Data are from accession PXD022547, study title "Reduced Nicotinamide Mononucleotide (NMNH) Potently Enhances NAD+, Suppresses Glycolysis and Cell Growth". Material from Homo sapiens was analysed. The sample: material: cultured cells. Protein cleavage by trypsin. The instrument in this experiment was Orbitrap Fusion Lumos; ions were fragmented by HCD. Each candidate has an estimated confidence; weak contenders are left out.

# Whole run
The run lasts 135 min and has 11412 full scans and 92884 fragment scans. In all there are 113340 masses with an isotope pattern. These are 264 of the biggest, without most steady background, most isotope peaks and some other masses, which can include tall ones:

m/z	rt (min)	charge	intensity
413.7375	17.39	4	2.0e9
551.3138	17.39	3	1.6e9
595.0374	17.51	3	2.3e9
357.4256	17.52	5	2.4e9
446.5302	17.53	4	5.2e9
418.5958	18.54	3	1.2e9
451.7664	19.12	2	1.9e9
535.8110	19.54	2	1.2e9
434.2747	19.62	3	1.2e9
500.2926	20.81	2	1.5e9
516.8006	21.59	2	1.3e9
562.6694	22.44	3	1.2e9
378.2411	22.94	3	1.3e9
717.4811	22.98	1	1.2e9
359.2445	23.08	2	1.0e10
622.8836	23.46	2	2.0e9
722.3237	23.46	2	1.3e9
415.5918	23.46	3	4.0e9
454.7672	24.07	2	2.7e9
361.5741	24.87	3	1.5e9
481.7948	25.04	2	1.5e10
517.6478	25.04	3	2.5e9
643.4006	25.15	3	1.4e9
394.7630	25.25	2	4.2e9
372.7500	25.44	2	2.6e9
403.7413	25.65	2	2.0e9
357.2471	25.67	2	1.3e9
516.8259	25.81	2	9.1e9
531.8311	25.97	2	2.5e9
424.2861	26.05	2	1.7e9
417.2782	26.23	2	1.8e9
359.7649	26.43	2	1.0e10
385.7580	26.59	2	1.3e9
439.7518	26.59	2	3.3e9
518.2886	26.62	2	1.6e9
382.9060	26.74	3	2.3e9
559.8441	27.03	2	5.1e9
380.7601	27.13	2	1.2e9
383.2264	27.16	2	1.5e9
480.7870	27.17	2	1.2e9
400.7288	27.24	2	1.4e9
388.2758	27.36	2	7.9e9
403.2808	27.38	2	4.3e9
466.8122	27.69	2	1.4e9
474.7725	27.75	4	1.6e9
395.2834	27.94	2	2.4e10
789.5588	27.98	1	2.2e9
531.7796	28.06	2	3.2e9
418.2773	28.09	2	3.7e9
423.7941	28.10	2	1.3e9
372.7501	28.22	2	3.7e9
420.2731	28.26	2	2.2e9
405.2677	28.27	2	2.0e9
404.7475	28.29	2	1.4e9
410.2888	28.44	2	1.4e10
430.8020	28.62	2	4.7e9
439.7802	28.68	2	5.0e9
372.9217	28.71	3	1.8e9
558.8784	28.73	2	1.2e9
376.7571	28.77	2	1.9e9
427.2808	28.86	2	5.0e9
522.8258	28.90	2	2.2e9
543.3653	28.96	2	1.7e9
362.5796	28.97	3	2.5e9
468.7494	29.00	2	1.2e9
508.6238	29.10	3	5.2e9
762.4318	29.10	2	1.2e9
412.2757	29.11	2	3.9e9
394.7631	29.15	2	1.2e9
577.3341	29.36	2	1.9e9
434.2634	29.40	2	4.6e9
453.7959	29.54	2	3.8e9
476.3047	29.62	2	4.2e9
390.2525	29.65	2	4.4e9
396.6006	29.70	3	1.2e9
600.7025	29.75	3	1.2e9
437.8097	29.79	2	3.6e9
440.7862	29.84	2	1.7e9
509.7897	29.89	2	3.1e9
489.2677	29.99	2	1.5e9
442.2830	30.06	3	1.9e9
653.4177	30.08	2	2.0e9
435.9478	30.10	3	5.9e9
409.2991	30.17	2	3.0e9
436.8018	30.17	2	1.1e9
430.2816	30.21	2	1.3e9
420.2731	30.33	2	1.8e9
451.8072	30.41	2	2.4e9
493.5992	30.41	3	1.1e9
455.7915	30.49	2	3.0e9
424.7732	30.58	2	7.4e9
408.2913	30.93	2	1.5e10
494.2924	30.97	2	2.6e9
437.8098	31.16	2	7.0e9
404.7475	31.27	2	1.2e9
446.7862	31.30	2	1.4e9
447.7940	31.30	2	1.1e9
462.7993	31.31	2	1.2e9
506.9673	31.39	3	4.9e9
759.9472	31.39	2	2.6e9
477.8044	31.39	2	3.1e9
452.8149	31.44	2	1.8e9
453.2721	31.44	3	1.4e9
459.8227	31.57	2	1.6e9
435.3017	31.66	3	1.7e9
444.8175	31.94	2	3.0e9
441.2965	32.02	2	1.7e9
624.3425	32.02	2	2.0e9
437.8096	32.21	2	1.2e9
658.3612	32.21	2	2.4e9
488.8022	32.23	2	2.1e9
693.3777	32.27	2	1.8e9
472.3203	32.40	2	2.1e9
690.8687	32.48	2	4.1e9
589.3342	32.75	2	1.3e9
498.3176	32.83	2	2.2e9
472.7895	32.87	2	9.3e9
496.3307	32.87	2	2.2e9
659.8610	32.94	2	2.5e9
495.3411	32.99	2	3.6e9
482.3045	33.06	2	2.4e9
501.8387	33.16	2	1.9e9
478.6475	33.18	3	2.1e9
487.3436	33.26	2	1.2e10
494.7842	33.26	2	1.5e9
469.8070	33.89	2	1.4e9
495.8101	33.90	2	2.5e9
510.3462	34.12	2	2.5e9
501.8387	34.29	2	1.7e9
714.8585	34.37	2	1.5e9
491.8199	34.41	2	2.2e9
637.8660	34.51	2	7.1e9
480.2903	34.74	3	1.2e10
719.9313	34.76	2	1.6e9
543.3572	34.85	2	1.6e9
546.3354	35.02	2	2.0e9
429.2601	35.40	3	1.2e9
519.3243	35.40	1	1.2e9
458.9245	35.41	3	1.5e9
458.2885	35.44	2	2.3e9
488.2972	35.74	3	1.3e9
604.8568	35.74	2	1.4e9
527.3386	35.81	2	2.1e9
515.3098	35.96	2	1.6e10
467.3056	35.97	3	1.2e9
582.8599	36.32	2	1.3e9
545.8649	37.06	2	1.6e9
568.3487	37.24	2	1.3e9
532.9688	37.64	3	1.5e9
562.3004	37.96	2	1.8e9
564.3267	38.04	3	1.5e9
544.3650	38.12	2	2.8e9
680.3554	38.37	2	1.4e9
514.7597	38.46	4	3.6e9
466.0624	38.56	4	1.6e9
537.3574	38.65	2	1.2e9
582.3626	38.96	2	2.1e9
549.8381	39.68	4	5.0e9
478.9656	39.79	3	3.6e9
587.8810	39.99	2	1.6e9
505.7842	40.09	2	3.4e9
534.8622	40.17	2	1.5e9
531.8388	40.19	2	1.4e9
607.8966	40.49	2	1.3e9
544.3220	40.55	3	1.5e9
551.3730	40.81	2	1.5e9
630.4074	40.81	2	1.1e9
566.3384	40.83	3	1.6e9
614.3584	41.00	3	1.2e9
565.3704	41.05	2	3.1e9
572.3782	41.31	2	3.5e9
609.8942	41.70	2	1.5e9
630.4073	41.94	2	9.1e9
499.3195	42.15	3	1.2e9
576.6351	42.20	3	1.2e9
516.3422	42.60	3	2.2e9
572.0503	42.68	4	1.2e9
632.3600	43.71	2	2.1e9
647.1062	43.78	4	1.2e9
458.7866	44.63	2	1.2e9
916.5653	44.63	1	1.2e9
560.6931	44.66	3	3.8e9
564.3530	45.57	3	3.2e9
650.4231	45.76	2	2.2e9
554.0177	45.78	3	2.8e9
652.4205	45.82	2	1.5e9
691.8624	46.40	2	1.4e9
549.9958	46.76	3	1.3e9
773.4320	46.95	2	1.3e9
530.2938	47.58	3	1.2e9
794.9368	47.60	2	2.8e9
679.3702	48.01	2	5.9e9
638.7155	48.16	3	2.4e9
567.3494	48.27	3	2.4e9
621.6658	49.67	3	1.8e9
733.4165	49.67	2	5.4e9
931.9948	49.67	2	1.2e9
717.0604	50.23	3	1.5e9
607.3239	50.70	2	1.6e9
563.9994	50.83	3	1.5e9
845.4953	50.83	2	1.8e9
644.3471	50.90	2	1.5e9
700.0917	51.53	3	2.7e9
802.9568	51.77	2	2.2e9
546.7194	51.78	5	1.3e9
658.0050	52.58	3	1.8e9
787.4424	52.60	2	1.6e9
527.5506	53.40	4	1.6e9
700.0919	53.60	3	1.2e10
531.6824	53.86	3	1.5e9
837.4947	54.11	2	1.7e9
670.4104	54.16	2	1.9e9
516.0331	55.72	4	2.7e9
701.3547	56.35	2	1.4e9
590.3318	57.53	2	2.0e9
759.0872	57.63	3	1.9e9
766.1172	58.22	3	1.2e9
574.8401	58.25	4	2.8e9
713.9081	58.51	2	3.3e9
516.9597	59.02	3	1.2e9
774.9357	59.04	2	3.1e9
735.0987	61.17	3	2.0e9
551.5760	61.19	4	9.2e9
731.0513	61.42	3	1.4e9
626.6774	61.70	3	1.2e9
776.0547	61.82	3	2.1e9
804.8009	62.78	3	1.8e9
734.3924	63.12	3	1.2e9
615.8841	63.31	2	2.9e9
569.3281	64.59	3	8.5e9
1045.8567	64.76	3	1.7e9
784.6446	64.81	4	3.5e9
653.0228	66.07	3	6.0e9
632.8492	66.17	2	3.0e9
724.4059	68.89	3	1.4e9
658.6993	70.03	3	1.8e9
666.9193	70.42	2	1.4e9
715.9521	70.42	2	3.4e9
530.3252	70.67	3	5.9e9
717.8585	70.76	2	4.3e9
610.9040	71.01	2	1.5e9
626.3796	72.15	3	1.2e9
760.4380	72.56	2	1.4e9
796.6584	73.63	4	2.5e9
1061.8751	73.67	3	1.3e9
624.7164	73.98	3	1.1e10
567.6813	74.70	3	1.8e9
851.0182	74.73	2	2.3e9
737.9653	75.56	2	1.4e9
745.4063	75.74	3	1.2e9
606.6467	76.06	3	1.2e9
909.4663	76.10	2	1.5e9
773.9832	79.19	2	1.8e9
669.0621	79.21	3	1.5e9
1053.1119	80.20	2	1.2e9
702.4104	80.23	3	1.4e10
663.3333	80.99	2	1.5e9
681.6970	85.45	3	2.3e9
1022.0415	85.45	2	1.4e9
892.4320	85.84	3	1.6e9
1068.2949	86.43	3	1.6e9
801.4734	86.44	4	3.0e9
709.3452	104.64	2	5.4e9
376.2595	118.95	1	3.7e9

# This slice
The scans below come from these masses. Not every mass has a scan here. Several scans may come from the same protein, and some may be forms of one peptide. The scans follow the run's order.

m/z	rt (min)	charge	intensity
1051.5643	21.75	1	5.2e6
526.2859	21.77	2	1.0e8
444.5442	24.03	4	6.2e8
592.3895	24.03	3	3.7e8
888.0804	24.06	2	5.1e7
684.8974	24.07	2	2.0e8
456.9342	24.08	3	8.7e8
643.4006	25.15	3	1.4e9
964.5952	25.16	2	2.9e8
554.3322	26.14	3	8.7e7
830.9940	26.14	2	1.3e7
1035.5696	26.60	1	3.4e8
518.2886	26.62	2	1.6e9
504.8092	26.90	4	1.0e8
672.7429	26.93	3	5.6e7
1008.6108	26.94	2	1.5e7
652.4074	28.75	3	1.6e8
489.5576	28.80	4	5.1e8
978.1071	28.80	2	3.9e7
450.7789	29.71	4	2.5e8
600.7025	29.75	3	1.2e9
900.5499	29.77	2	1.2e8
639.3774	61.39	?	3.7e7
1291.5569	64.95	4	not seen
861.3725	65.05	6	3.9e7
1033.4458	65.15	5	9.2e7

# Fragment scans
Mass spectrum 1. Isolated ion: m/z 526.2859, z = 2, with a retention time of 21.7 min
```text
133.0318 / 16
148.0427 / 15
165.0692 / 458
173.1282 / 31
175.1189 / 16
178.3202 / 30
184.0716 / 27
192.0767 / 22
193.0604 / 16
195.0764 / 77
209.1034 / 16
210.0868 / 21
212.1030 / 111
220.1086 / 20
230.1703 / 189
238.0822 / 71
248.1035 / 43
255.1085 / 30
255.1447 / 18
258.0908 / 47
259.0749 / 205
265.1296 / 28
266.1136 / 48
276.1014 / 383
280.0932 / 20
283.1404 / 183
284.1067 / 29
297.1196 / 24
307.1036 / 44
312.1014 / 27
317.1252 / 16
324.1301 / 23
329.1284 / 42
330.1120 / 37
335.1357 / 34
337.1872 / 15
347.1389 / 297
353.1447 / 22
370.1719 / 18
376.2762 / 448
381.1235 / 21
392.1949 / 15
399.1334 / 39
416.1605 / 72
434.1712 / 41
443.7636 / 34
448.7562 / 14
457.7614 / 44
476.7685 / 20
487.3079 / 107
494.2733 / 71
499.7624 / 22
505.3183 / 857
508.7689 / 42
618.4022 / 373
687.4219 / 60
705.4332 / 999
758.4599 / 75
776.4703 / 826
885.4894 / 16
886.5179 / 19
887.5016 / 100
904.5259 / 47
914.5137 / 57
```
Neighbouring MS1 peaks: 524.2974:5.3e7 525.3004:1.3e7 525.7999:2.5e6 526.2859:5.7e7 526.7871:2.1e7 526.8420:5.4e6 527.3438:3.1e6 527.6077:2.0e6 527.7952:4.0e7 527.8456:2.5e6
Peaks accounted for: y(4) (705.4332), y(2) (505.3183), y(5) (776.4703), y(1) (376.2762), b(2) (276.1014), y(3) (618.4022), b(3) (347.1389), b(2)-NH3 (259.0749), tag ion (230.1703), b(3)-CH4SO (283.1404), b(2)-CH4SO (212.1030), y(2)-H2O (487.3079), y(6)-NH3 (887.5016), y(5)-H2O (758.4599), b(4)-H2O (416.1605), y(4)-H2O (687.4219), b(2)-H2O (258.0908), y(6) (904.5259), a(2) (248.1035), b(3)-H2O (329.1284), b(4) (434.1712), b(3)-NH3 (330.1120), y(6)-H2O++ (443.7636), y(6)-H2O (886.5179), b(4)-CH4SO (370.1719)
Peptide candidates:
1. M[+15.9949]QASIEK[+229.1629]	high
From: Nucleophosmin (NPM1, P06748)

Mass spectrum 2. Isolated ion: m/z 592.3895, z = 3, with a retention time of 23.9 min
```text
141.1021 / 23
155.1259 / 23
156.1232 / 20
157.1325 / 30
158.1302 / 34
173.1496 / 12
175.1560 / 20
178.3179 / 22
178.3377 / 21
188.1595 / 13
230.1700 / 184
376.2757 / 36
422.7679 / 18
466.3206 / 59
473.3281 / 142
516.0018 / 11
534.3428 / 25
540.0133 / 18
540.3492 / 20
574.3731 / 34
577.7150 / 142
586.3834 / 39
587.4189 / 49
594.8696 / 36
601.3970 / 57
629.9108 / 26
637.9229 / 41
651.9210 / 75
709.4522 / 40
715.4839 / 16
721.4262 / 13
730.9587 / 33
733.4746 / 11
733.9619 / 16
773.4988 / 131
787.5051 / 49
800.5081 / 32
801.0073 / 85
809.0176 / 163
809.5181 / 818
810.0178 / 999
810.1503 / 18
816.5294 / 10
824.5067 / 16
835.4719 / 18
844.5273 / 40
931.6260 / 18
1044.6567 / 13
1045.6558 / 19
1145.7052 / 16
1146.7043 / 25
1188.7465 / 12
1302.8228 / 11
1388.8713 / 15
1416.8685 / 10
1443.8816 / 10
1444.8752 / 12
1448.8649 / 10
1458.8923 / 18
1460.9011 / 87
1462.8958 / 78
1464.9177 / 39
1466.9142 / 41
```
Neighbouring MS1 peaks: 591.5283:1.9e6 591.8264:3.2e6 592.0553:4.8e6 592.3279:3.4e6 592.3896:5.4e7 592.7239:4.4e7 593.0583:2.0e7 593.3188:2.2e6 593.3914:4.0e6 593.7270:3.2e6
Peaks accounted for: tag ion (230.1700), y(2) (473.3281), b(5)++ (651.9210), y(4)++ (466.3206), b(4)++ (601.3970), b(3) (844.5273), prec-H2O+++ (586.3834), y(1) (376.2757), y(6)++ (594.8696), y(3) (574.3731), y(4) (931.6260), b(3)++ (422.7679), b(2) (715.4839), b(5) (1302.8228), a(3) (816.5294)
Peptide candidates:
1. [+229.1629]-K[+229.1629]QEK[+229.1629]TPK[+229.1629]	high
From: Nucleophosmin (NPM1, P06748) (or a close relative)

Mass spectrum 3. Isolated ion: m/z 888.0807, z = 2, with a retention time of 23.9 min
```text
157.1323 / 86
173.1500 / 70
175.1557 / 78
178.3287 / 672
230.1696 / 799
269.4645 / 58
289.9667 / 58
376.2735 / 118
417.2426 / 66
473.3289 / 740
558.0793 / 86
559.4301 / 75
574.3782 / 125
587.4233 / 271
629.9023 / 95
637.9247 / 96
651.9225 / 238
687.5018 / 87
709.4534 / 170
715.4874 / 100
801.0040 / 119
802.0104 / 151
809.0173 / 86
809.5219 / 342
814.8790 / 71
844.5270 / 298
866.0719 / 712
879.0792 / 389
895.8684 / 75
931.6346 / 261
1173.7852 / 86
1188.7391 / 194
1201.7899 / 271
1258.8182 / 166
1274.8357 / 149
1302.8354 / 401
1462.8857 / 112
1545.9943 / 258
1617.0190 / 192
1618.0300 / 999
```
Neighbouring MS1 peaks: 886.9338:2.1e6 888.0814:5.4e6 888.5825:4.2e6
The same neutral mass as scan 2, at another charge and at about the same time. The peaks in common include scan 2's b(2), b(3), b(5), b(5)++, y(1), y(2), y(3) and y(4).
Peaks accounted for: tag ion (230.1696), y(2) (473.3289), b(5) (1302.8354), prec-H2O++ (879.0792), b(3) (844.5270), b(1) (587.4233), b(4) (1201.7899), y(4) (931.6346), b(5)++ (651.9225), y(6) (1188.7391), a(5) (1274.8357), y(3) (574.3782), y(1) (376.2735), b(2) (715.4874), a(1) (559.4301)
Peptide candidates:
1. [+229.1629]-K[+229.1629]QEK[+229.1629]TPK[+229.1629]	high
From: Nucleophosmin (NPM1, P06748) (or a close relative)

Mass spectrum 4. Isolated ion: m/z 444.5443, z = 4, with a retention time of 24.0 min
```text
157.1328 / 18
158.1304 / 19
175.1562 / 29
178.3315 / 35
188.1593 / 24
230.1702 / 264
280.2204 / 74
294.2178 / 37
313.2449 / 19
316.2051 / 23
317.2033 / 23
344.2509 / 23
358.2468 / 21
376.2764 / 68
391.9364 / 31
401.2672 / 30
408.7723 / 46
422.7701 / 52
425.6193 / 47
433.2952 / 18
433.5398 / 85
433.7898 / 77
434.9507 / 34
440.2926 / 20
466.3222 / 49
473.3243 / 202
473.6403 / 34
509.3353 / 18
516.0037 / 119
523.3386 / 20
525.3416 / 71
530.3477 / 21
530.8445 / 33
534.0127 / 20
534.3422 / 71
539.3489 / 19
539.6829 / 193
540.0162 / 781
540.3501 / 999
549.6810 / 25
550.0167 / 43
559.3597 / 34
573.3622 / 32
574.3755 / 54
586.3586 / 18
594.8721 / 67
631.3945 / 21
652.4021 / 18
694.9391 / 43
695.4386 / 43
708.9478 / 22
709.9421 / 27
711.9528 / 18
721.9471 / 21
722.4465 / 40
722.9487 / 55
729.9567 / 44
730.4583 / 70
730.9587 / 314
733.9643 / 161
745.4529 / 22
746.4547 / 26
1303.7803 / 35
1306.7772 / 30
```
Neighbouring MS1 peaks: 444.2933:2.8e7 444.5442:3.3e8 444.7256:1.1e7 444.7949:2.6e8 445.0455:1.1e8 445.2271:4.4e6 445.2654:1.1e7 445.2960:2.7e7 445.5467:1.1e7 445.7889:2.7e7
The same neutral mass as scan 3, at another charge and at about the same time. The peaks in common include scan 3's y(1), y(2) and y(3).
Peaks accounted for: tag ion (230.1702), y(2) (473.3243), y(1) (376.2764), y(6)++ (594.8721), y(3) (574.3755), b(3)++ (422.7701), y(4)++ (466.3222), b(1)++ (294.2178), b(5)+++ (434.9507), y(5)++ (530.8445), b(4)+++ (401.2672), b(2)++ (358.2468), prec-NH3++++ (440.2926), y(6)-NH3++ (586.3586)
Peptide candidates:
1. [+229.1629]-K[+229.1629]QEK[+229.1629]TPK[+229.1629]	fairly high
From: Nucleophosmin (NPM1, P06748) (or a close relative)

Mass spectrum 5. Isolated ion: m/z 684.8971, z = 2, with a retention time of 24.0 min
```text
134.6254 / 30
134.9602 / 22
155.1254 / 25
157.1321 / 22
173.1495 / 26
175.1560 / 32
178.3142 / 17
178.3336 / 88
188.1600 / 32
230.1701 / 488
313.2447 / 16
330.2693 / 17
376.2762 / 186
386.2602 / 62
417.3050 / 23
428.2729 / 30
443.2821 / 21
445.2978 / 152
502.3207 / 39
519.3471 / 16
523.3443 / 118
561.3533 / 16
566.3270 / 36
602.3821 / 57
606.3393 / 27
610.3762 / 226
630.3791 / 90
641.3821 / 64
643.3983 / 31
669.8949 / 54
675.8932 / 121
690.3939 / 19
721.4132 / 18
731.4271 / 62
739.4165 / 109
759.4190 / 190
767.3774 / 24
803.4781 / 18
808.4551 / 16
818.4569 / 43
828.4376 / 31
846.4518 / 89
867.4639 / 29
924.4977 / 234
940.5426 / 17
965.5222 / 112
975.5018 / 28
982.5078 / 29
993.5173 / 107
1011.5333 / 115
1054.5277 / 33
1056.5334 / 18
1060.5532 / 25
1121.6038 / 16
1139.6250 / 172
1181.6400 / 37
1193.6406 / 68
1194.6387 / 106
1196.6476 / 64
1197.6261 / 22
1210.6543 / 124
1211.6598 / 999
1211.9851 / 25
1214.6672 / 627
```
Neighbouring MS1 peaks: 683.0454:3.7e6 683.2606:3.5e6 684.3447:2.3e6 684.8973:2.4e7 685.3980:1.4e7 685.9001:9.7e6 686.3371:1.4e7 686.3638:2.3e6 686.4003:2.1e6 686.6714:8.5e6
Peaks accounted for: tag ion (230.1701), y(6) (924.4977), y(3) (610.3762), b(5) (759.4190), y(1) (376.2762), b(2) (445.2978), prec-H2O++ (675.8932), y(2) (523.3443), a(7) (965.5222), y(4) (739.4165), b(7) (993.5173), b(4) (630.3791), b(6) (846.4518), y(7)++ (641.3821), a(5) (731.4271), a(4) (602.3821), a(6) (818.4569), b(3) (502.3207), b(6)-H2O (828.4376), b(2)-NH3 (428.2729), b(7)-H2O (975.5018), a(2) (417.3050), y(4)-H2O (721.4132)
Peptide candidates:
1. SK[+229.1629]GQESFK[+229.1629]	high
From: Nucleophosmin (NPM1, P06748)

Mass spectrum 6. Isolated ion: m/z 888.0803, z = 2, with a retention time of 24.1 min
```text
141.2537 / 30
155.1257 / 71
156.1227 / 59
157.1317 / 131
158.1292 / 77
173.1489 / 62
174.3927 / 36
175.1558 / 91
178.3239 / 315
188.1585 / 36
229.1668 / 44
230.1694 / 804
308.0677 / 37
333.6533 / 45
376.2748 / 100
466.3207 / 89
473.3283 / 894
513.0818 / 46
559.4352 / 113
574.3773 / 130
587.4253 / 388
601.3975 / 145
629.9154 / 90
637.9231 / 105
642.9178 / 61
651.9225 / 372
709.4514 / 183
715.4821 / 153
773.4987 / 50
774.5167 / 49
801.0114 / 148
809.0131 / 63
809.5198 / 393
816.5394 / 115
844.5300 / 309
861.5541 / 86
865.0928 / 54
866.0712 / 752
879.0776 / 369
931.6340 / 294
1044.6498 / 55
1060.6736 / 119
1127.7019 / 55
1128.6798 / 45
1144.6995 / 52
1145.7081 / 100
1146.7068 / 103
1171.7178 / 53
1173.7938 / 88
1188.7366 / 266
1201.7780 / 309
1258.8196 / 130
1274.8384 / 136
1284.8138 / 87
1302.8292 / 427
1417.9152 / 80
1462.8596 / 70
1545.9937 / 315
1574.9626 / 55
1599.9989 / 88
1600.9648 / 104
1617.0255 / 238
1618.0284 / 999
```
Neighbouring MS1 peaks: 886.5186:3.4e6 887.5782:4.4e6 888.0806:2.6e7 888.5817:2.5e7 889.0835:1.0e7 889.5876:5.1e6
Same neutral mass as scan 2, at another charge and at about the same time. Recurring here: scan 2's b(4)++, b(5), b(5)++, y(1), y(2), y(3), y(4) and y(4)++.
Peaks accounted for: y(2) (473.3283), tag ion (230.1694), b(5) (1302.8292), b(1) (587.4253), b(5)++ (651.9225), prec-H2O++ (879.0776), b(3) (844.5300), b(4) (1201.7780), y(4) (931.6340), y(6) (1188.7366), b(2) (715.4821), b(4)++ (601.3975), a(5) (1274.8384), y(3) (574.3773), y(5) (1060.6736), a(3) (816.5394), a(1) (559.4352), y(1) (376.2748), y(4)++ (466.3207), a(4) (1173.7938), b(5)-H2O (1284.8138), b(5)-H2O++ (642.9178), y(6)-NH3 (1171.7178)
Peptide candidates:
1. [+229.1629]-K[+229.1629]QEK[+229.1629]TPK[+229.1629]	high
From: Nucleophosmin (NPM1, P06748) (or a close relative)

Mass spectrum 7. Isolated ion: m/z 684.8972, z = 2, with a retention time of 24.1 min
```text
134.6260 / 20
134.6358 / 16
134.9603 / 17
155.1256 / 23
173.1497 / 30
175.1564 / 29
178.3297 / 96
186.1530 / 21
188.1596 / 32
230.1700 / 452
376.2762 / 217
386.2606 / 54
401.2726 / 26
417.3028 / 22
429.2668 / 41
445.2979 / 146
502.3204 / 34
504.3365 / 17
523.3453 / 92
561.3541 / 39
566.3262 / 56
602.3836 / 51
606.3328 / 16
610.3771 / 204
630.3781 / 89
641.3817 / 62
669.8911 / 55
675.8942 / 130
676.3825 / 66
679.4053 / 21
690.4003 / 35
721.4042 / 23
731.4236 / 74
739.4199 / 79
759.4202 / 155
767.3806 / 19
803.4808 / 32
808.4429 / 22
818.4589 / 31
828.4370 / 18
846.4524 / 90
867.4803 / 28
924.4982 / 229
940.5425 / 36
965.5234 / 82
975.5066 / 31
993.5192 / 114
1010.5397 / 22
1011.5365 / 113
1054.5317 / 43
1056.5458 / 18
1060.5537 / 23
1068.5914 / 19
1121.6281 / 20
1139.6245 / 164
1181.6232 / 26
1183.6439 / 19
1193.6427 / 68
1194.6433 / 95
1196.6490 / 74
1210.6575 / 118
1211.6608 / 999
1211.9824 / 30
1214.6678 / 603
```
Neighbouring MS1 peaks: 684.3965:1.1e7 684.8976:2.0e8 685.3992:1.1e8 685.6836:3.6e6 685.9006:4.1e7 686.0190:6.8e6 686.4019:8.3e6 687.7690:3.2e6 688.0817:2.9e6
Same precursor as scan 5 and at about the same time. Recurring here: that scan's b(6), b(7), y(1), y(2), y(3), y(4), y(6) and y(7)++.
Peaks accounted for: tag ion (230.1700), y(6) (924.4982), y(1) (376.2762), y(3) (610.3771), b(5) (759.4202), b(2) (445.2979), prec-H2O++ (675.8942), b(7) (993.5192), y(2) (523.3453), b(6) (846.4524), b(4) (630.3781), a(7) (965.5234), y(4) (739.4199), a(5) (731.4236), prec-NH3++ (676.3825), y(7)++ (641.3817), a(4) (602.3836), b(3) (502.3204), b(7)-H2O (975.5066), a(6) (818.4589), y(5) (867.4803), y(4)-H2O (721.4042), a(2) (417.3028), b(6)-H2O (828.4370)
Peptide candidates:
1. SK[+229.1629]GQESFK[+229.1629]	high
From: Nucleophosmin (NPM1, P06748)

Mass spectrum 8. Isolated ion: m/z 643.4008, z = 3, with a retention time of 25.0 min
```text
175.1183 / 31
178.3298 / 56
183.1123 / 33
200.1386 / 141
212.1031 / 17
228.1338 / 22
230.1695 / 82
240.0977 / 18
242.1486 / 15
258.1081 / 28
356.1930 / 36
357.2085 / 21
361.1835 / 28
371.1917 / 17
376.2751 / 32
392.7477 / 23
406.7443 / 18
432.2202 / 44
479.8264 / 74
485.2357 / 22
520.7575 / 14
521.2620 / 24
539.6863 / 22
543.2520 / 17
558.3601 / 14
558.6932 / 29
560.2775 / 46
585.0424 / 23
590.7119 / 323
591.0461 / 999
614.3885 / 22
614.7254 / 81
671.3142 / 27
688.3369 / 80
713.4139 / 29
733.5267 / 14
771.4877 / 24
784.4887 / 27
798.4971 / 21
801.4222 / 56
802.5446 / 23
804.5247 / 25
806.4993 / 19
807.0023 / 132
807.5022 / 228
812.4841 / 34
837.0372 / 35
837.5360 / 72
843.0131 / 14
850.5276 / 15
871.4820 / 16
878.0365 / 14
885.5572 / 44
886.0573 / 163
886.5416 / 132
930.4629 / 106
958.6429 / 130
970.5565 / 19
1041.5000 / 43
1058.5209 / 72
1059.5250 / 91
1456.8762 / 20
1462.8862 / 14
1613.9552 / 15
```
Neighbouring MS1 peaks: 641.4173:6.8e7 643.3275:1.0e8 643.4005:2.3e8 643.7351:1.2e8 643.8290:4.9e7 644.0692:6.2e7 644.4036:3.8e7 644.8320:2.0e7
Peaks accounted for: y(11)+++ (590.7119), y(4) (958.6429), tag ion (230.1695), y(4)++ (479.8264), y(11)++ (885.5572), y(10)++ (837.0372), y(1) (376.2751), a(3) (228.1338), y(12)+++ (614.3885), b(9) (970.5565), b(8) (871.4820), y(2) (733.5267), y(10)+++ (558.3601)
Peptide candidates:
1. SAPGGGSK[+229.1629]VPQK[+229.1629]K[+229.1629]	fairly high
From: Nucleophosmin (NPM1, P06748)

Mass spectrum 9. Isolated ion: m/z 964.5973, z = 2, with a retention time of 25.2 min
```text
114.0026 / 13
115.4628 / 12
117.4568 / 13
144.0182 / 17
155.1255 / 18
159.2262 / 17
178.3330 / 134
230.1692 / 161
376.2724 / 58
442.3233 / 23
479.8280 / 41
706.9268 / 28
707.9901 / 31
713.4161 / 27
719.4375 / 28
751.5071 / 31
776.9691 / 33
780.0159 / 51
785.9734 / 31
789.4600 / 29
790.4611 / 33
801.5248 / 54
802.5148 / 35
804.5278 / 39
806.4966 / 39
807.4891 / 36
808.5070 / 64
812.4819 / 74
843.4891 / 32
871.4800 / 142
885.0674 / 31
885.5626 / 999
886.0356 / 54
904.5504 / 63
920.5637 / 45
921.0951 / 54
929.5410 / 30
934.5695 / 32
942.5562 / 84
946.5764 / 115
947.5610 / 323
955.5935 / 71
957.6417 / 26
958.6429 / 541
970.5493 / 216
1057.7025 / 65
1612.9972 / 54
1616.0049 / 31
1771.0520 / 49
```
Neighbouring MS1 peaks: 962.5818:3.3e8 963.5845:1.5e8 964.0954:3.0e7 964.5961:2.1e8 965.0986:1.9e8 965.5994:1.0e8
Same neutral mass as scan 8, in a different charge state and at about the same time. Shared peaks include that scan's b(8), b(9), y(1), y(4) and y(11)++.
Peaks accounted for: y(11)++ (885.5626), y(4) (958.6429), b(9) (970.5493), tag ion (230.1692), b(8) (871.4800), a(9) (942.5562), prec-H2O++ (955.5935), y(5) (1057.7025), y(1) (376.2724), y(12)++ (921.0951), y(8)++ (780.0159), b(12)++ (776.9691), a(8) (843.4891), y(7)++ (751.5071), y(6)++ (707.9901), internal-PGGGSK[+229.1629] (713.4161)
Peptide candidates:
1. SAPGGGSK[+229.1629]VPQK[+229.1629]K[+229.1629]	high
From: Nucleophosmin (NPM1, P06748)

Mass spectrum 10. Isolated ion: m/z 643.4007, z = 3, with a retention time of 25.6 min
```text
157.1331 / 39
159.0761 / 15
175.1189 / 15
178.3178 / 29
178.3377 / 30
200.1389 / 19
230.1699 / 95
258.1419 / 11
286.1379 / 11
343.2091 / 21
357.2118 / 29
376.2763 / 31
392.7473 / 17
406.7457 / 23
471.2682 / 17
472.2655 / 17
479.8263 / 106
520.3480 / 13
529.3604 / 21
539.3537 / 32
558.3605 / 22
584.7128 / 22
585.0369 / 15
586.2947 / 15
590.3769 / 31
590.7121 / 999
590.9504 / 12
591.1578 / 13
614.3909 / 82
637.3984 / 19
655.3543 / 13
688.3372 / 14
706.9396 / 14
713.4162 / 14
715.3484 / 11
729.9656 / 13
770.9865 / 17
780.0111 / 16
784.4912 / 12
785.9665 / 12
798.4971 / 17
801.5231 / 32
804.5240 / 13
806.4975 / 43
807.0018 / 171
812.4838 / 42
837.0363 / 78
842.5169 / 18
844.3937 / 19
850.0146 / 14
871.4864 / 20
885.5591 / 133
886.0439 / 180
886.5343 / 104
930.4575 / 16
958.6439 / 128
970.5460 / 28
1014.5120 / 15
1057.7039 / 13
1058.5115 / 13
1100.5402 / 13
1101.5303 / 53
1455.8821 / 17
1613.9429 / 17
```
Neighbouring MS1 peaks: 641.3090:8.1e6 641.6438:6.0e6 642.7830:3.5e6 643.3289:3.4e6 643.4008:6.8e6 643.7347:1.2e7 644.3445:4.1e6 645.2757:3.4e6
The same neutral mass as scan 9, in a different charge state and at about the same time. Shared peaks include that scan's b(8), b(9), y(1), y(4), y(5), y(8)++ and y(11)++.
Peaks accounted for: y(11)+++ (590.7121), y(11)++ (885.5591), y(4) (958.6439), y(4)++ (479.8263), tag ion (230.1699), y(12)+++ (614.3909), y(10)++ (837.0363), y(1) (376.2763), b(9) (970.5460), y(10)+++ (558.3605), y(5)++ (529.3604), b(8) (871.4864), prec-H2O+++ (637.3984), y(8)++ (780.0111), b(2) (159.0761), y(5) (1057.7039)
Peptide candidates:
1. SAPGGGSK[+229.1629]VPQK[+229.1629]K[+229.1629]	high
From: Nucleophosmin (NPM1, P06748)

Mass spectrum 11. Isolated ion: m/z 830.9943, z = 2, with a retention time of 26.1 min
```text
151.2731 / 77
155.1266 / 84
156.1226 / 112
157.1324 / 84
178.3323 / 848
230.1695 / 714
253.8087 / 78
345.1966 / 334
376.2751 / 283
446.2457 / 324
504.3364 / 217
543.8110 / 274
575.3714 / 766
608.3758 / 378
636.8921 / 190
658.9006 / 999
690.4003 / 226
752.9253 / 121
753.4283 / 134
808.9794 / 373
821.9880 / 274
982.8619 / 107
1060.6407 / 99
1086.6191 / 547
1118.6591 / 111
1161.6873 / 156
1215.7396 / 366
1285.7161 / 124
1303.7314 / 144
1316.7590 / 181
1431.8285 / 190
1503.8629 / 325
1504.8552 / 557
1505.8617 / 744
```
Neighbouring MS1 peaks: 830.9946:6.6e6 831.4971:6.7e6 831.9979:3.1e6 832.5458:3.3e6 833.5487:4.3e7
Peaks accounted for: y(8)++ (658.9006), y(3) (575.3714), tag ion (230.1695), b(6) (1086.6191), y(7)++ (608.3758), y(7) (1215.7396), b(1) (345.1966), b(2) (446.2457), y(1) (376.2751), b(6)++ (543.8110), prec-H2O++ (821.9880), y(4) (690.4003), y(2) (504.3364), b(8) (1285.7161)
Peptide candidates:
1. [+229.1629]-DTPAK[+229.1629]N[+0.9840]AQK[+229.1629]	high
From: Nucleophosmin (NPM1, P06748)

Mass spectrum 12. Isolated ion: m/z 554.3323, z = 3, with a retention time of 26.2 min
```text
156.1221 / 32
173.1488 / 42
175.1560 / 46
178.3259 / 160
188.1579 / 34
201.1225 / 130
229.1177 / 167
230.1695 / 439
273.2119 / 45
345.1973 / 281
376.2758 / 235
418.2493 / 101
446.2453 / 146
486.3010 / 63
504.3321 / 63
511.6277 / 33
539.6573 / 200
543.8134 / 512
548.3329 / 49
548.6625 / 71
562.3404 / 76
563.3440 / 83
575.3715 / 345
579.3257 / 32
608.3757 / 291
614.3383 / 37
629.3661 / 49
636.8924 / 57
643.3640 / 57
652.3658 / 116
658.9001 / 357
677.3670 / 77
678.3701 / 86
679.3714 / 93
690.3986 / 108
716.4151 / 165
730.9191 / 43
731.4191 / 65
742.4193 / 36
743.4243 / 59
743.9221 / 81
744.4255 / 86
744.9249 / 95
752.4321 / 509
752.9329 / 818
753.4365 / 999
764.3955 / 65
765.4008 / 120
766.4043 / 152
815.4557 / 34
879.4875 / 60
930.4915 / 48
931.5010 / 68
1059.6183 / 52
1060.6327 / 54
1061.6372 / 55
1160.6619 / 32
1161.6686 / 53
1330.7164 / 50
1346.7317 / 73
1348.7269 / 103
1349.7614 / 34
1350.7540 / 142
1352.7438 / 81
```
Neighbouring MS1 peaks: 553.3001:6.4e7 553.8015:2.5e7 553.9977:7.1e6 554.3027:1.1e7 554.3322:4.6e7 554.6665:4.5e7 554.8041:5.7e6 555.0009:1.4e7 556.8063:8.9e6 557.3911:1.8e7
The same neutral mass as scan 11, in a different charge state and at about the same time. Recurring here: that scan's b(2), b(6)++, y(1), y(2), y(3), y(4), y(7)++ and y(8)++.
Peaks accounted for: b(6)++ (543.8134), tag ion (230.1695), y(8)++ (658.9001), y(3) (575.3715), y(7)++ (608.3757), b(1) (345.1973), y(1) (376.2758), b(2) (446.2453), y(4) (690.3986), a(2) (418.2493), prec-NH3+++ (548.6625), b(5)++ (486.3010), y(2) (504.3321), b(8)++ (643.3640), prec-H2O+++ (548.3329), b(4) (614.3383)
Peptide candidates:
1. [+229.1629]-DTPAK[+229.1629]N[+0.9840]AQK[+229.1629]	high
From: Nucleophosmin (NPM1, P06748)

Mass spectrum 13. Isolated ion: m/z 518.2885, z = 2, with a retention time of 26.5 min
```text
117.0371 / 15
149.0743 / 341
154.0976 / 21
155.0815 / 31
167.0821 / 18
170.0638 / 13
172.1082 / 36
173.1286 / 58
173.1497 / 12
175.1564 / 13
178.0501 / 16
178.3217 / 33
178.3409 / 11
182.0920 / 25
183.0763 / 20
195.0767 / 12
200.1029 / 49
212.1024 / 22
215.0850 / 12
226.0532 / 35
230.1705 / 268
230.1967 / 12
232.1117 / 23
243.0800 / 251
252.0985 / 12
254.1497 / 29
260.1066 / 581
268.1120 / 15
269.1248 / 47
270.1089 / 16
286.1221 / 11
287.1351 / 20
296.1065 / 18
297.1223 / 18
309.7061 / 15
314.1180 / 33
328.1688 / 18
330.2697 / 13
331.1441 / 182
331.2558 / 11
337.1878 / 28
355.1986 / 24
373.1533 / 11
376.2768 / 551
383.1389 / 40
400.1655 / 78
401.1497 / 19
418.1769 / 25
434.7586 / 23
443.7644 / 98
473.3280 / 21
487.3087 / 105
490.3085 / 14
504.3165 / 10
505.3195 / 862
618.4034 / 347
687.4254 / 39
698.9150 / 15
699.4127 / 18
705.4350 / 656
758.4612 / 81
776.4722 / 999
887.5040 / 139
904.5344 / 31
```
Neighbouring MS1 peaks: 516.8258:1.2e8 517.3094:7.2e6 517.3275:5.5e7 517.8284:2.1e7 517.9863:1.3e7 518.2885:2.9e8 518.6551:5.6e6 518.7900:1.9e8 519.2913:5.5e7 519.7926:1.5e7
Compared with scan 1, this peptide measures about 15.99 Da lighter. The peaks in common include scan 1's y(1), y(2), y(3), y(4), y(5) and y(6). Moved by the same mass: scan 1's b(2) to 260.1066, b(3) to 331.1441, b(4) to 418.1769.
Peaks accounted for: y(5) (776.4722), y(2) (505.3195), y(4) (705.4350), b(2) (260.1066), y(1) (376.2768), y(3) (618.4034), tag ion (230.1705), b(2)-NH3 (243.0800), b(3) (331.1441), y(6)-NH3 (887.5040), y(2)-H2O (487.3087), y(6)-H2O++ (443.7644), y(5)-H2O (758.4612), b(4)-H2O (400.1655), internal-QA (200.1029), internal-QAS-H2O (269.1248), y(4)-H2O (687.4254), internal-QA-CO (172.1082), b(3)-NH3 (314.1180), y(6) (904.5344), b(4) (418.1769), a(2) (232.1117), internal-QAS (287.1351), b(4)-NH3 (401.1497)
Peptide candidates:
1. MQASIEK[+229.1629]	high
From: Nucleophosmin (NPM1, P06748)

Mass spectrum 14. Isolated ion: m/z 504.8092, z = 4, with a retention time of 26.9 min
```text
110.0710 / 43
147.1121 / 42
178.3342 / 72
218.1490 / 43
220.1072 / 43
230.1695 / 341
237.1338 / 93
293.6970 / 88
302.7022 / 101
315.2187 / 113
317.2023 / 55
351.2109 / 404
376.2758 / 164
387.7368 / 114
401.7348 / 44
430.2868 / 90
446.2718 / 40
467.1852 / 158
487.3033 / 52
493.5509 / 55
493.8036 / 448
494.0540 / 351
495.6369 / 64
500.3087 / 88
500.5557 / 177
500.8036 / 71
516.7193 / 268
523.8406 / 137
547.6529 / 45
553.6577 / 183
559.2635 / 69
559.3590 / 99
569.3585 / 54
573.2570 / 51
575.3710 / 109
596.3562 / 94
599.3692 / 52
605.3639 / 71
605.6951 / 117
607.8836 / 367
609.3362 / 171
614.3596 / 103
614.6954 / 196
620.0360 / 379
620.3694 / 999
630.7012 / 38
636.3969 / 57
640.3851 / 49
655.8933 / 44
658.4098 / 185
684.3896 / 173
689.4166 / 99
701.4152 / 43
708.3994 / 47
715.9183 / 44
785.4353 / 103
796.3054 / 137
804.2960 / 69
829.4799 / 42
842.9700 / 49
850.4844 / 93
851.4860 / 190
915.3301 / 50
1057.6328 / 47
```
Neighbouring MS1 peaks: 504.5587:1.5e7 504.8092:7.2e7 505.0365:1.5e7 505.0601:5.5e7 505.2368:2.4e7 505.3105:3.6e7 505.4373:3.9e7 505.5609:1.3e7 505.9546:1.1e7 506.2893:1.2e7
Peaks accounted for: b(4)++ (351.2109), y(7)++ (607.8836), tag ion (230.1695), y(8)++ (658.4098), prec-NH3++++ (500.5557), b(4)-NH3 (684.3896), y(1) (376.2758), y(5)++ (523.8406), y(3) (575.3710), b(5)-NH3 (785.4353), y(6)++ (559.3590), y(4) (689.4166), b(2) (430.2868), prec-H2O++++ (500.3087), b(3)++ (293.6970), prec-NH3++++ M+1 (500.8036), b(1) (317.2023), b(3)-NH3 (569.3585), y(2)-NH3 (487.3033), y(7)-NH3++ (599.3692), b(11)+++ (547.6529), b(5)++ (401.7348), b(8)-NH3++ (655.8933), y(9)++ (715.9183), b(4) (701.4152)
Peptide candidates:
1. [+229.1629]-SIRDTPAK[+229.1629]NAQK[+229.1629]	high
From: Nucleophosmin (NPM1, P06748)

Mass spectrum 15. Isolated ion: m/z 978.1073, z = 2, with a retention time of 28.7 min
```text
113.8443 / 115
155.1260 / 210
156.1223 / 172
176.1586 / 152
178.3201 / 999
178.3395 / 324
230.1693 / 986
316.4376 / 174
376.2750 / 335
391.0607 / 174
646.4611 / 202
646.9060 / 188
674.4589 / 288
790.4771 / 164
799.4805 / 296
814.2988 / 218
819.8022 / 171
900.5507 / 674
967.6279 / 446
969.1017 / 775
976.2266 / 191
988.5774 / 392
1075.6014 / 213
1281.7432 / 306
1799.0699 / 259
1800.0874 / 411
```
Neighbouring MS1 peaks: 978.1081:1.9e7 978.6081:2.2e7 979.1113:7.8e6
Peaks accounted for: tag ion (230.1693), prec-H2O++ (969.1017), y(4) (967.6279), b(5) (988.5774), y(1) (376.2750), y(7) (1281.7432), b(2) (674.4589), b(6) (1075.6014), a(2) (646.4611), b(8)++ (790.4771)
Peptide candidates:
1. [+229.1629]-SK[+229.1629]GQESFK[+229.1629]K[+229.1629]	fairly high
From: Nucleophosmin (NPM1, P06748)

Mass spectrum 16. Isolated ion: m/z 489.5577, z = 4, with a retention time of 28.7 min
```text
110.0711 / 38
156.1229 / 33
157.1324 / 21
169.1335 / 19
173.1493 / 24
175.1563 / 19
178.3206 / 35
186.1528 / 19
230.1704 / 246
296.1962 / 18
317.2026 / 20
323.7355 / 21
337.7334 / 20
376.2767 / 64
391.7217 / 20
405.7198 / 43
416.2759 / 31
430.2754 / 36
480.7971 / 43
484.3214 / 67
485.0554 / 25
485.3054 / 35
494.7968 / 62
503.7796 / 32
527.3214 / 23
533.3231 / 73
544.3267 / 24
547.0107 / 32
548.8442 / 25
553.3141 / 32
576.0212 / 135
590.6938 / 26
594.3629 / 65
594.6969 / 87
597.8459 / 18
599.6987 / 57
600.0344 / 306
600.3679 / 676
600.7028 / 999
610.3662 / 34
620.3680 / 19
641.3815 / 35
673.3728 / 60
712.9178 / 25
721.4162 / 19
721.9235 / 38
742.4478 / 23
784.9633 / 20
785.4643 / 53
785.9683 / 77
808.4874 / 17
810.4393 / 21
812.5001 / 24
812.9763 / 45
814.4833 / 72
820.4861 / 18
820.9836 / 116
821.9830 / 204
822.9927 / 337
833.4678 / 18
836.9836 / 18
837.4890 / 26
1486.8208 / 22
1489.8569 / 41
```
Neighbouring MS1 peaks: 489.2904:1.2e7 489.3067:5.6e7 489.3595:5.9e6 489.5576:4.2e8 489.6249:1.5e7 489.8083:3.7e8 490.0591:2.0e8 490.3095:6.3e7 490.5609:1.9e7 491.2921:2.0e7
Peaks accounted for: tag ion (230.1704), y(4)++ (484.3214), y(1) (376.2767), b(5)++ (494.7968), b(4)++ (430.2754), y(7)++ (641.3815), prec-NH3++++ (485.3054), y(8)+++ (547.0107), prec-H2O++++ (485.0554), y(5)++ (548.8442), b(8)+++ (527.3214), b(2)++ (337.7334), b(1) (317.2026)
Peptide candidates:
1. [+229.1629]-SK[+229.1629]GQESFK[+229.1629]K[+229.1629]	fairly high
From: Nucleophosmin (NPM1, P06748)

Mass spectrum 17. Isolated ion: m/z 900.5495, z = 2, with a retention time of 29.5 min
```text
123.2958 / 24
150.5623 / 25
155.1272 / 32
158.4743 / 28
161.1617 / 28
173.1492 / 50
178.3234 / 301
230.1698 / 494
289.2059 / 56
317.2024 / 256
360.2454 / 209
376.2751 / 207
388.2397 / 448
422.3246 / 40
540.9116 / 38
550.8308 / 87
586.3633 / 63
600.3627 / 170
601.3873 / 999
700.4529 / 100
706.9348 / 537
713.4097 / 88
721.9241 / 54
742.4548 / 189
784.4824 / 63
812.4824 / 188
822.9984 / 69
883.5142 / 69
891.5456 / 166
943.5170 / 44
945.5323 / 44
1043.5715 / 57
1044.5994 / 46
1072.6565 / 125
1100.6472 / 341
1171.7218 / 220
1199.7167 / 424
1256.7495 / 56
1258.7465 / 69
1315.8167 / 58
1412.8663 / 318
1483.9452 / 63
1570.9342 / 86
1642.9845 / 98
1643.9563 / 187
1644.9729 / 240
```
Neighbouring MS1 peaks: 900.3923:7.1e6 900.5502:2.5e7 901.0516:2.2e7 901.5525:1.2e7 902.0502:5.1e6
Peaks accounted for: y(3) (601.3873), y(10)++ (706.9348), tag ion (230.1698), b(2) (388.2397), b(9) (1199.7167), b(8) (1100.6472), y(10) (1412.8663), b(1) (317.2024), a(9) (1171.7218), a(2) (360.2454), y(1) (376.2751), y(11)++ (742.4548), b(9)++ (600.3627), prec-H2O++ (891.5456), a(8) (1072.6565), y(4) (700.4529), b(8)++ (550.8308), y(9) (1315.8167), a(1) (289.2059)
Peptide candidates:
1. [+229.1629]-SAPGGGSK[+229.1629]VPQK[+229.1629]	high
From: Nucleophosmin (NPM1, P06748)

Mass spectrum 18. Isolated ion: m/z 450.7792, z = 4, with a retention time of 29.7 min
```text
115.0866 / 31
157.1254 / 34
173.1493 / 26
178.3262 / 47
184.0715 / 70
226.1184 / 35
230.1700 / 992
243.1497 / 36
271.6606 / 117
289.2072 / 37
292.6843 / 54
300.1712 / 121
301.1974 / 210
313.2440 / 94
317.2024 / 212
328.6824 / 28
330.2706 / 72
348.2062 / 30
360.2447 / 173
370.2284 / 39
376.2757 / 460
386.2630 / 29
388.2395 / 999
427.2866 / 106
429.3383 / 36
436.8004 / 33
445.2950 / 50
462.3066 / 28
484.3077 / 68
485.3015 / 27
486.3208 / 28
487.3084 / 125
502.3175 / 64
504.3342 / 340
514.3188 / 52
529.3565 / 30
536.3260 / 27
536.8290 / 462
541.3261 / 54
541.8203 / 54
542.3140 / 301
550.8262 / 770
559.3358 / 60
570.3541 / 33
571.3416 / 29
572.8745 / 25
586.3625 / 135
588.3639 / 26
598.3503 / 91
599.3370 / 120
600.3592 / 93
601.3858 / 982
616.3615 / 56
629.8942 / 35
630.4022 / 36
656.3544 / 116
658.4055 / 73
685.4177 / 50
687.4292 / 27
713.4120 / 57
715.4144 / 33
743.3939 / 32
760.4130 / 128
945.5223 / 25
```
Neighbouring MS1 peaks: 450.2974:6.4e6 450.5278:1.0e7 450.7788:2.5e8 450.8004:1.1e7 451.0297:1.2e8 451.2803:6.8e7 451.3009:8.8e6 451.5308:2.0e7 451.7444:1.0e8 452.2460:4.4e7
Same neutral mass as scan 17, at another charge and at about the same time. Shared peaks include scan 17's b(1), b(2), b(8)++, b(9)++, y(1) and y(3).
Peaks accounted for: b(2) (388.2395), tag ion (230.1700), y(3) (601.3858), b(8)++ (550.8262), y(1) (376.2757), y(2) (504.3342), b(4) (542.3140), b(1) (317.2024), y(3)++ (301.1974), a(2) (360.2447), y(2)-NH3 (487.3084), b(5) (599.3370), b(6) (656.3544), internal-SK[+229.1629]-H2O (427.2866), b(9)++ (600.3592), y(9)++ (658.4055), internal-GSK[+229.1629]-H2O (484.3077), internal-GSK[+229.1629] (502.3175), internal-GGSK[+229.1629] (559.3358), internal-PGGGSK[+229.1629] (713.4120), y(3)-NH3++ (292.6843), b(8)-H2O++ (541.8203), a(4) (514.3188), internal-SK[+229.1629] (445.2950), b(2)-H2O (370.2284), a(1) (289.2072), y(8)++ (629.8942), internal-PQ (226.1184), b(7) (743.3939), y(5)++ (529.3565), a(5) (571.3416), y(2)-H2O (486.3208), b(3) (485.3015), y(6)++ (572.8745)
Peptide candidates:
1. [+229.1629]-SAPGGGSK[+229.1629]VPQK[+229.1629]	high
From: Nucleophosmin (NPM1, P06748)

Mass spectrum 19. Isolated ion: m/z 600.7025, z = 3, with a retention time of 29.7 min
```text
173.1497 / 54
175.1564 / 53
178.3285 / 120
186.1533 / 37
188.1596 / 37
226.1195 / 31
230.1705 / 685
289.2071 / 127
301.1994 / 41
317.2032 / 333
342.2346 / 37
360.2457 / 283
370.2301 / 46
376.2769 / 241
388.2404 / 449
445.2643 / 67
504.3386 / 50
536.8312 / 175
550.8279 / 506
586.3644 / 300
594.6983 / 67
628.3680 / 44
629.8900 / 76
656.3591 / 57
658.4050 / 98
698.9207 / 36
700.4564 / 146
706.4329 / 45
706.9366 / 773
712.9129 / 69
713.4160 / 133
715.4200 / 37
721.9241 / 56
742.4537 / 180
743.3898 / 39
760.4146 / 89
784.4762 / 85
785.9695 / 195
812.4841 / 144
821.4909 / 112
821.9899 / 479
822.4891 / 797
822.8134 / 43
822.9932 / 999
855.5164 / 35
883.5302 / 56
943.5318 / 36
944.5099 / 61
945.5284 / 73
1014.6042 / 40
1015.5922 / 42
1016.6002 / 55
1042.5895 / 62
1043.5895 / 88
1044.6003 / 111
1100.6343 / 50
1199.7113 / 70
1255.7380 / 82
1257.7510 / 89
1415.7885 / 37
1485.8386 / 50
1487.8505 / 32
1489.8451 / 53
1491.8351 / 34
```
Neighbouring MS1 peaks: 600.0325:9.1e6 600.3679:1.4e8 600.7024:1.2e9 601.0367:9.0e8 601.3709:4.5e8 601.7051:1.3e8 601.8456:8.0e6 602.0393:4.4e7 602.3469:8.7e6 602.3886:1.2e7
The same neutral mass as scan 17, at another charge and at about the same time. Shared peaks include scan 17's b(1), b(2), b(8)++, b(9), y(1), y(4), y(10)++ and y(11)++.
Peaks accounted for: y(10)++ (706.9366), tag ion (230.1705), b(8)++ (550.8279), b(2) (388.2404), b(1) (317.2032), a(2) (360.2457), y(1) (376.2769), y(11)++ (742.4537), y(4) (700.4564), internal-PGGGSK[+229.1629] (713.4160), a(1) (289.2071), y(9)++ (658.4050), b(9) (1199.7113), b(11)++ (712.9129), prec-H2O+++ (594.6983), b(6) (656.3591), y(2) (504.3386), b(2)-H2O (370.2301), y(3)++ (301.1994), b(7) (743.3898), internal-APG (226.1195)
Peptide candidates:
1. [+229.1629]-SAPGGGSK[+229.1629]VPQK[+229.1629]	high
From: Nucleophosmin (NPM1, P06748)

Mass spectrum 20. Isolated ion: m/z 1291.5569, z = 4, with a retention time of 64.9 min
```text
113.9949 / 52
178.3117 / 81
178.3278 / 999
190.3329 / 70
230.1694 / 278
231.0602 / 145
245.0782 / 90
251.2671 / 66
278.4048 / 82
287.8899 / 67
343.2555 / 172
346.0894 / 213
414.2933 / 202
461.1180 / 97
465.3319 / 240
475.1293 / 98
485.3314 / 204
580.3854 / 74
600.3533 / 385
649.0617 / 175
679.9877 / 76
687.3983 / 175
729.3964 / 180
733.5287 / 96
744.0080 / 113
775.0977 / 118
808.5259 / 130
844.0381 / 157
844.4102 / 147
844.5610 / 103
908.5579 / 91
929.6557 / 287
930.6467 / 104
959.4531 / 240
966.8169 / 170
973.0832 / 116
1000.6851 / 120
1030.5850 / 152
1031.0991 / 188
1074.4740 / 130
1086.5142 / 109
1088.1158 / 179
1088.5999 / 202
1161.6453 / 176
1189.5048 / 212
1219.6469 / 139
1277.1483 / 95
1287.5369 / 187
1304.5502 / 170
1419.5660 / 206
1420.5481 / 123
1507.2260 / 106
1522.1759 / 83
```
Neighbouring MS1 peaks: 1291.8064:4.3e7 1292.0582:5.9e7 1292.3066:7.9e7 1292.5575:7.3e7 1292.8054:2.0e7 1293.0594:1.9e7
Peaks accounted for: b(4) (600.3533), y(4) (929.6557), tag ion (230.1694), b(7) (959.4531), y(4)++ (465.3319), internal-DDD (346.0894), b(9) (1189.5048), b(11) (1419.5660), b(3) (485.3314), b(2) (414.2933), b(5) (729.3964), y(13)++ (1088.1158), y(14)++ (1161.6453), y(12)+++ (687.3983), y(11)+++ (649.0617), b(1) (343.2555), b(10) (1304.5502), y(9)++ (844.0381), y(12)++ (1030.5850), b(6) (844.4102), internal-DD (231.0602), y(8)++ (808.5259), b(8) (1074.4740), y(5) (1000.6851), y(11)++ (973.0832), y(7)++ (744.0080), internal-DEDD (475.1293), internal-DDDD (461.1180), y(2) (733.5287), y(10)++ (908.5579), internal-DE (245.0782)
Peptide candidates:
1. [+229.1629]-LAADEDDDDDDEEDDDEDDDDDDFDDEEAEEK[+229.1629]APVK[+229.1629]K[+229.1629]	high
From: Nucleophosmin (NPM1, P06748)

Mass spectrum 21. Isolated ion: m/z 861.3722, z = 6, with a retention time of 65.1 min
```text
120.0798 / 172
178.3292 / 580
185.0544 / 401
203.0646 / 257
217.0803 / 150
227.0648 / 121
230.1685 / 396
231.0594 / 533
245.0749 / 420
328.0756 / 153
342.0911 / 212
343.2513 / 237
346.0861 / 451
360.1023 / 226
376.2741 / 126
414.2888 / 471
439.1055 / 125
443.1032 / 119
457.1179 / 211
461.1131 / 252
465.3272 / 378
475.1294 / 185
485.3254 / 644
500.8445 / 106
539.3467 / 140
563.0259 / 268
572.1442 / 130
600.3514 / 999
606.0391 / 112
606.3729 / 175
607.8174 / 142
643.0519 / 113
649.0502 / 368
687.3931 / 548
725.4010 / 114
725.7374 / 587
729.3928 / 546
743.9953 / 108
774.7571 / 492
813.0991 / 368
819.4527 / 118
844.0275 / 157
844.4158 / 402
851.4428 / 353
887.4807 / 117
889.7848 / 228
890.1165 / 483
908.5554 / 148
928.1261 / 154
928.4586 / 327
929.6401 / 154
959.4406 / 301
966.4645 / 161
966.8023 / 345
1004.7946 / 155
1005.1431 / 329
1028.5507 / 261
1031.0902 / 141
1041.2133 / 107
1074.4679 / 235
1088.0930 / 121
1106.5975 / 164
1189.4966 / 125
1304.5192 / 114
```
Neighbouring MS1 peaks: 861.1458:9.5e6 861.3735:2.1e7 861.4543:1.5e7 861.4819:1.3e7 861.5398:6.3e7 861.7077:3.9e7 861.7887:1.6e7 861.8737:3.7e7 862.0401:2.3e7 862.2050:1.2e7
Same neutral mass as scan 20, in a different charge state and at about the same time. The peaks in common include scan 20's y(4), y(4)++, y(7)++, y(9)++, y(10)++, y(11)+++, y(12)+++ and y(13)++.
Peaks accounted for: b(4) (600.3514), b(3) (485.3254), y(13)+++ (725.7374), y(12)+++ (687.3931), b(5) (729.3928), internal-DD (231.0594), y(14)+++ (774.7571), y(17)+++ M+1 (890.1165), b(2) (414.2888), internal-DDD (346.0861), internal-DE (245.0749), b(6) (844.4158), tag ion (230.1685), y(4)++ (465.3272), y(15)+++ (813.0991), y(11)+++ (649.0502), y(16)+++ (851.4428), y(19)+++ M+1 (966.8023), y(18)+++ M+1 (928.4586), b(7) (959.4406), y(9)+++ (563.0259), internal-DD-CO (203.0646), internal-DDDD (461.1131), b(1) (343.2513), b(8) (1074.4679), y(17)+++ (889.7848), internal-DED (360.1023), internal-DED-H2O (342.0911), internal-DEDD (475.1294), y(10)+++ M+1 (606.3729), immonium F (120.0798), y(19)+++ (966.4645), y(9)++ (844.0275), y(18)+++ (928.1261), y(4) (929.6401), internal-DE-CO (217.0803), y(10)++ (908.5554), y(8)+++ (539.3467), y(1) (376.2741), b(9) (1189.4966), y(13)++ (1088.0930), internal-DE-H2O (227.0648), b(10) (1304.5192), y(10)+++ (606.0391), y(7)++ (743.9953), y(5)++ (500.8445)
Peptide candidates:
1. [+229.1629]-LAADEDDDDDDEEDDDEDDDDDDFDDEEAEEK[+229.1629]APVK[+229.1629]K[+229.1629]	high
From: Nucleophosmin (NPM1, P06748)

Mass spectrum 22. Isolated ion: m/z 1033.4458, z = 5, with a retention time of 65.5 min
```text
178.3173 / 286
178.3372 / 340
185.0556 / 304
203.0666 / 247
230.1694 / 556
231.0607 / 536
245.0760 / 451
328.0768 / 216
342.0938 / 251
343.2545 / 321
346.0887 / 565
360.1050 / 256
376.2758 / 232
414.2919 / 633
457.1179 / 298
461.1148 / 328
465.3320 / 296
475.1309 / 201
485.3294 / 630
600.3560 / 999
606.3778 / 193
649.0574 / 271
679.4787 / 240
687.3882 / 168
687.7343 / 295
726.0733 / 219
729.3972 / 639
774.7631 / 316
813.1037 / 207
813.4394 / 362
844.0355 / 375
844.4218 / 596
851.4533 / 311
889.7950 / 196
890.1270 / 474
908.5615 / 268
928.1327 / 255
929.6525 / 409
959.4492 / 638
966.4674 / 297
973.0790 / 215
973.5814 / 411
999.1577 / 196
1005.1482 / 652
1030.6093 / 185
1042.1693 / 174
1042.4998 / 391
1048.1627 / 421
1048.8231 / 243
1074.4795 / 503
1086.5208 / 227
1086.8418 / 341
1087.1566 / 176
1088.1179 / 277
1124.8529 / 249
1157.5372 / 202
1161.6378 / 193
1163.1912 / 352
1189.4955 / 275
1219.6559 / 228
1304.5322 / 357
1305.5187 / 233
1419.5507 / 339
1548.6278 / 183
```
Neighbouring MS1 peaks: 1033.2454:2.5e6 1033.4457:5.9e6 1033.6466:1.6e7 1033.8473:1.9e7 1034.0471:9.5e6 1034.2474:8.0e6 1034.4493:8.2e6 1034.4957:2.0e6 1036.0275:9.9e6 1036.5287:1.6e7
The same neutral mass as scan 21, at another charge and at about the same time. Recurring here: scan 21's y(11)+++, y(12)+++, y(14)+++, y(15)+++, y(16)+++, y(17)+++, y(18)+++ and y(19)+++.
Peaks accounted for: b(4) (600.3560), b(5) (729.3972), b(7) (959.4492), b(2) (414.2919), b(3) (485.3294), b(6) (844.4218), internal-DDD (346.0887), tag ion (230.1694), internal-DD (231.0607), b(8) (1074.4795), y(17)+++ M+1 (890.1270), internal-DE (245.0760), y(11)++ M+1 (973.5814), y(4) (929.6525), y(9)++ (844.0355), y(15)+++ M+1 (813.4394), b(10) (1304.5322), b(11) (1419.5507), internal-DDDD (461.1148), b(1) (343.2545), y(14)+++ (774.7631), y(16)+++ (851.4533), y(19)+++ (966.4674), y(4)++ (465.3320), y(13)++ (1088.1179), b(9) (1189.4955), y(11)+++ (649.0574), y(10)++ (908.5615), internal-DED (360.1050), y(18)+++ (928.1327), internal-DED-H2O (342.0938), internal-DD-CO (203.0666), y(6)++ (679.4787), y(1) (376.2758), y(11)++ (973.0790), y(15)+++ (813.1037), internal-DEDD (475.1309), y(17)+++ (889.7950), y(14)++ (1161.6378), y(12)++ (1030.6093), y(12)+++ (687.3882)
Peptide candidates:
1. [+229.1629]-LAADEDDDDDDEEDDDEDDDDDDFDDEEAEEK[+229.1629]APVK[+229.1629]K[+229.1629]	high
From: Nucleophosmin (NPM1, P06748)

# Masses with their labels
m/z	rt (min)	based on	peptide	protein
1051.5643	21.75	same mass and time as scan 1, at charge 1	M[+15.9949]QASIEK[+229.1629]	NPM1
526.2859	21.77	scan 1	M[+15.9949]QASIEK[+229.1629]	NPM1
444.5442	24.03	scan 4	[+229.1629]-K[+229.1629]QEK[+229.1629]TPK[+229.1629]	NPM1 (or a close relative)
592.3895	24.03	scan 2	[+229.1629]-K[+229.1629]QEK[+229.1629]TPK[+229.1629]	NPM1 (or a close relative)
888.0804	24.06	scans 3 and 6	[+229.1629]-K[+229.1629]QEK[+229.1629]TPK[+229.1629]	NPM1 (or a close relative)
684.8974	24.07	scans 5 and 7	SK[+229.1629]GQESFK[+229.1629]	NPM1
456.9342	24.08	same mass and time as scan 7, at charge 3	SK[+229.1629]GQESFK[+229.1629]	NPM1
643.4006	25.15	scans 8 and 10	SAPGGGSK[+229.1629]VPQK[+229.1629]K[+229.1629]	NPM1
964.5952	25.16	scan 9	SAPGGGSK[+229.1629]VPQK[+229.1629]K[+229.1629]	NPM1
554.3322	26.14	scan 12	[+229.1629]-DTPAK[+229.1629]N[+0.9840]AQK[+229.1629]	NPM1
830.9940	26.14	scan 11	[+229.1629]-DTPAK[+229.1629]N[+0.9840]AQK[+229.1629]	NPM1
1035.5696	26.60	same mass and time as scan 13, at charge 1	MQASIEK[+229.1629]	NPM1
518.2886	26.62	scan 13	MQASIEK[+229.1629]	NPM1
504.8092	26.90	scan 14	[+229.1629]-SIRDTPAK[+229.1629]NAQK[+229.1629]	NPM1
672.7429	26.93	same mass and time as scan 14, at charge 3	[+229.1629]-SIRDTPAK[+229.1629]NAQK[+229.1629]	NPM1
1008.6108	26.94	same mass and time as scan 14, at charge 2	[+229.1629]-SIRDTPAK[+229.1629]NAQK[+229.1629]	NPM1
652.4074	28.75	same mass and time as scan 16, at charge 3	[+229.1629]-SK[+229.1629]GQESFK[+229.1629]K[+229.1629]	NPM1
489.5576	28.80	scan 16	[+229.1629]-SK[+229.1629]GQESFK[+229.1629]K[+229.1629]	NPM1
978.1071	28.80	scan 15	[+229.1629]-SK[+229.1629]GQESFK[+229.1629]K[+229.1629]	NPM1
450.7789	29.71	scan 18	[+229.1629]-SAPGGGSK[+229.1629]VPQK[+229.1629]	NPM1
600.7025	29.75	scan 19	[+229.1629]-SAPGGGSK[+229.1629]VPQK[+229.1629]	NPM1
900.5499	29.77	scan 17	[+229.1629]-SAPGGGSK[+229.1629]VPQK[+229.1629]	NPM1
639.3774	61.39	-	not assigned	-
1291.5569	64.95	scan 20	[+229.1629]-LAADEDDDDDDEEDDDEDDDDDDFDDEEAEEK[+229.1629]APVK[+229.1629]K[+229.1629]	NPM1
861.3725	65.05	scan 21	[+229.1629]-LAADEDDDDDDEEDDDEDDDDDDFDDEEAEEK[+229.1629]APVK[+229.1629]K[+229.1629]	NPM1
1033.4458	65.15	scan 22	[+229.1629]-LAADEDDDDDDEEDDDEDDDDDDFDDEEAEEK[+229.1629]APVK[+229.1629]K[+229.1629]	NPM1

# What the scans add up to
- Scans 1, 2, 3, 4, 5, 6, 7, 8, 9, 10, 11, 12, 13, 14, 15, 16, 17, 18, 19, 20, 21 and 22: 9 peptides of Nucleophosmin (NPM1, P06748). These scans cover residues 143-155, 158-206, 222-236 and 251-257 of its 294 residues. 1 of the peptides could also come from a close relative.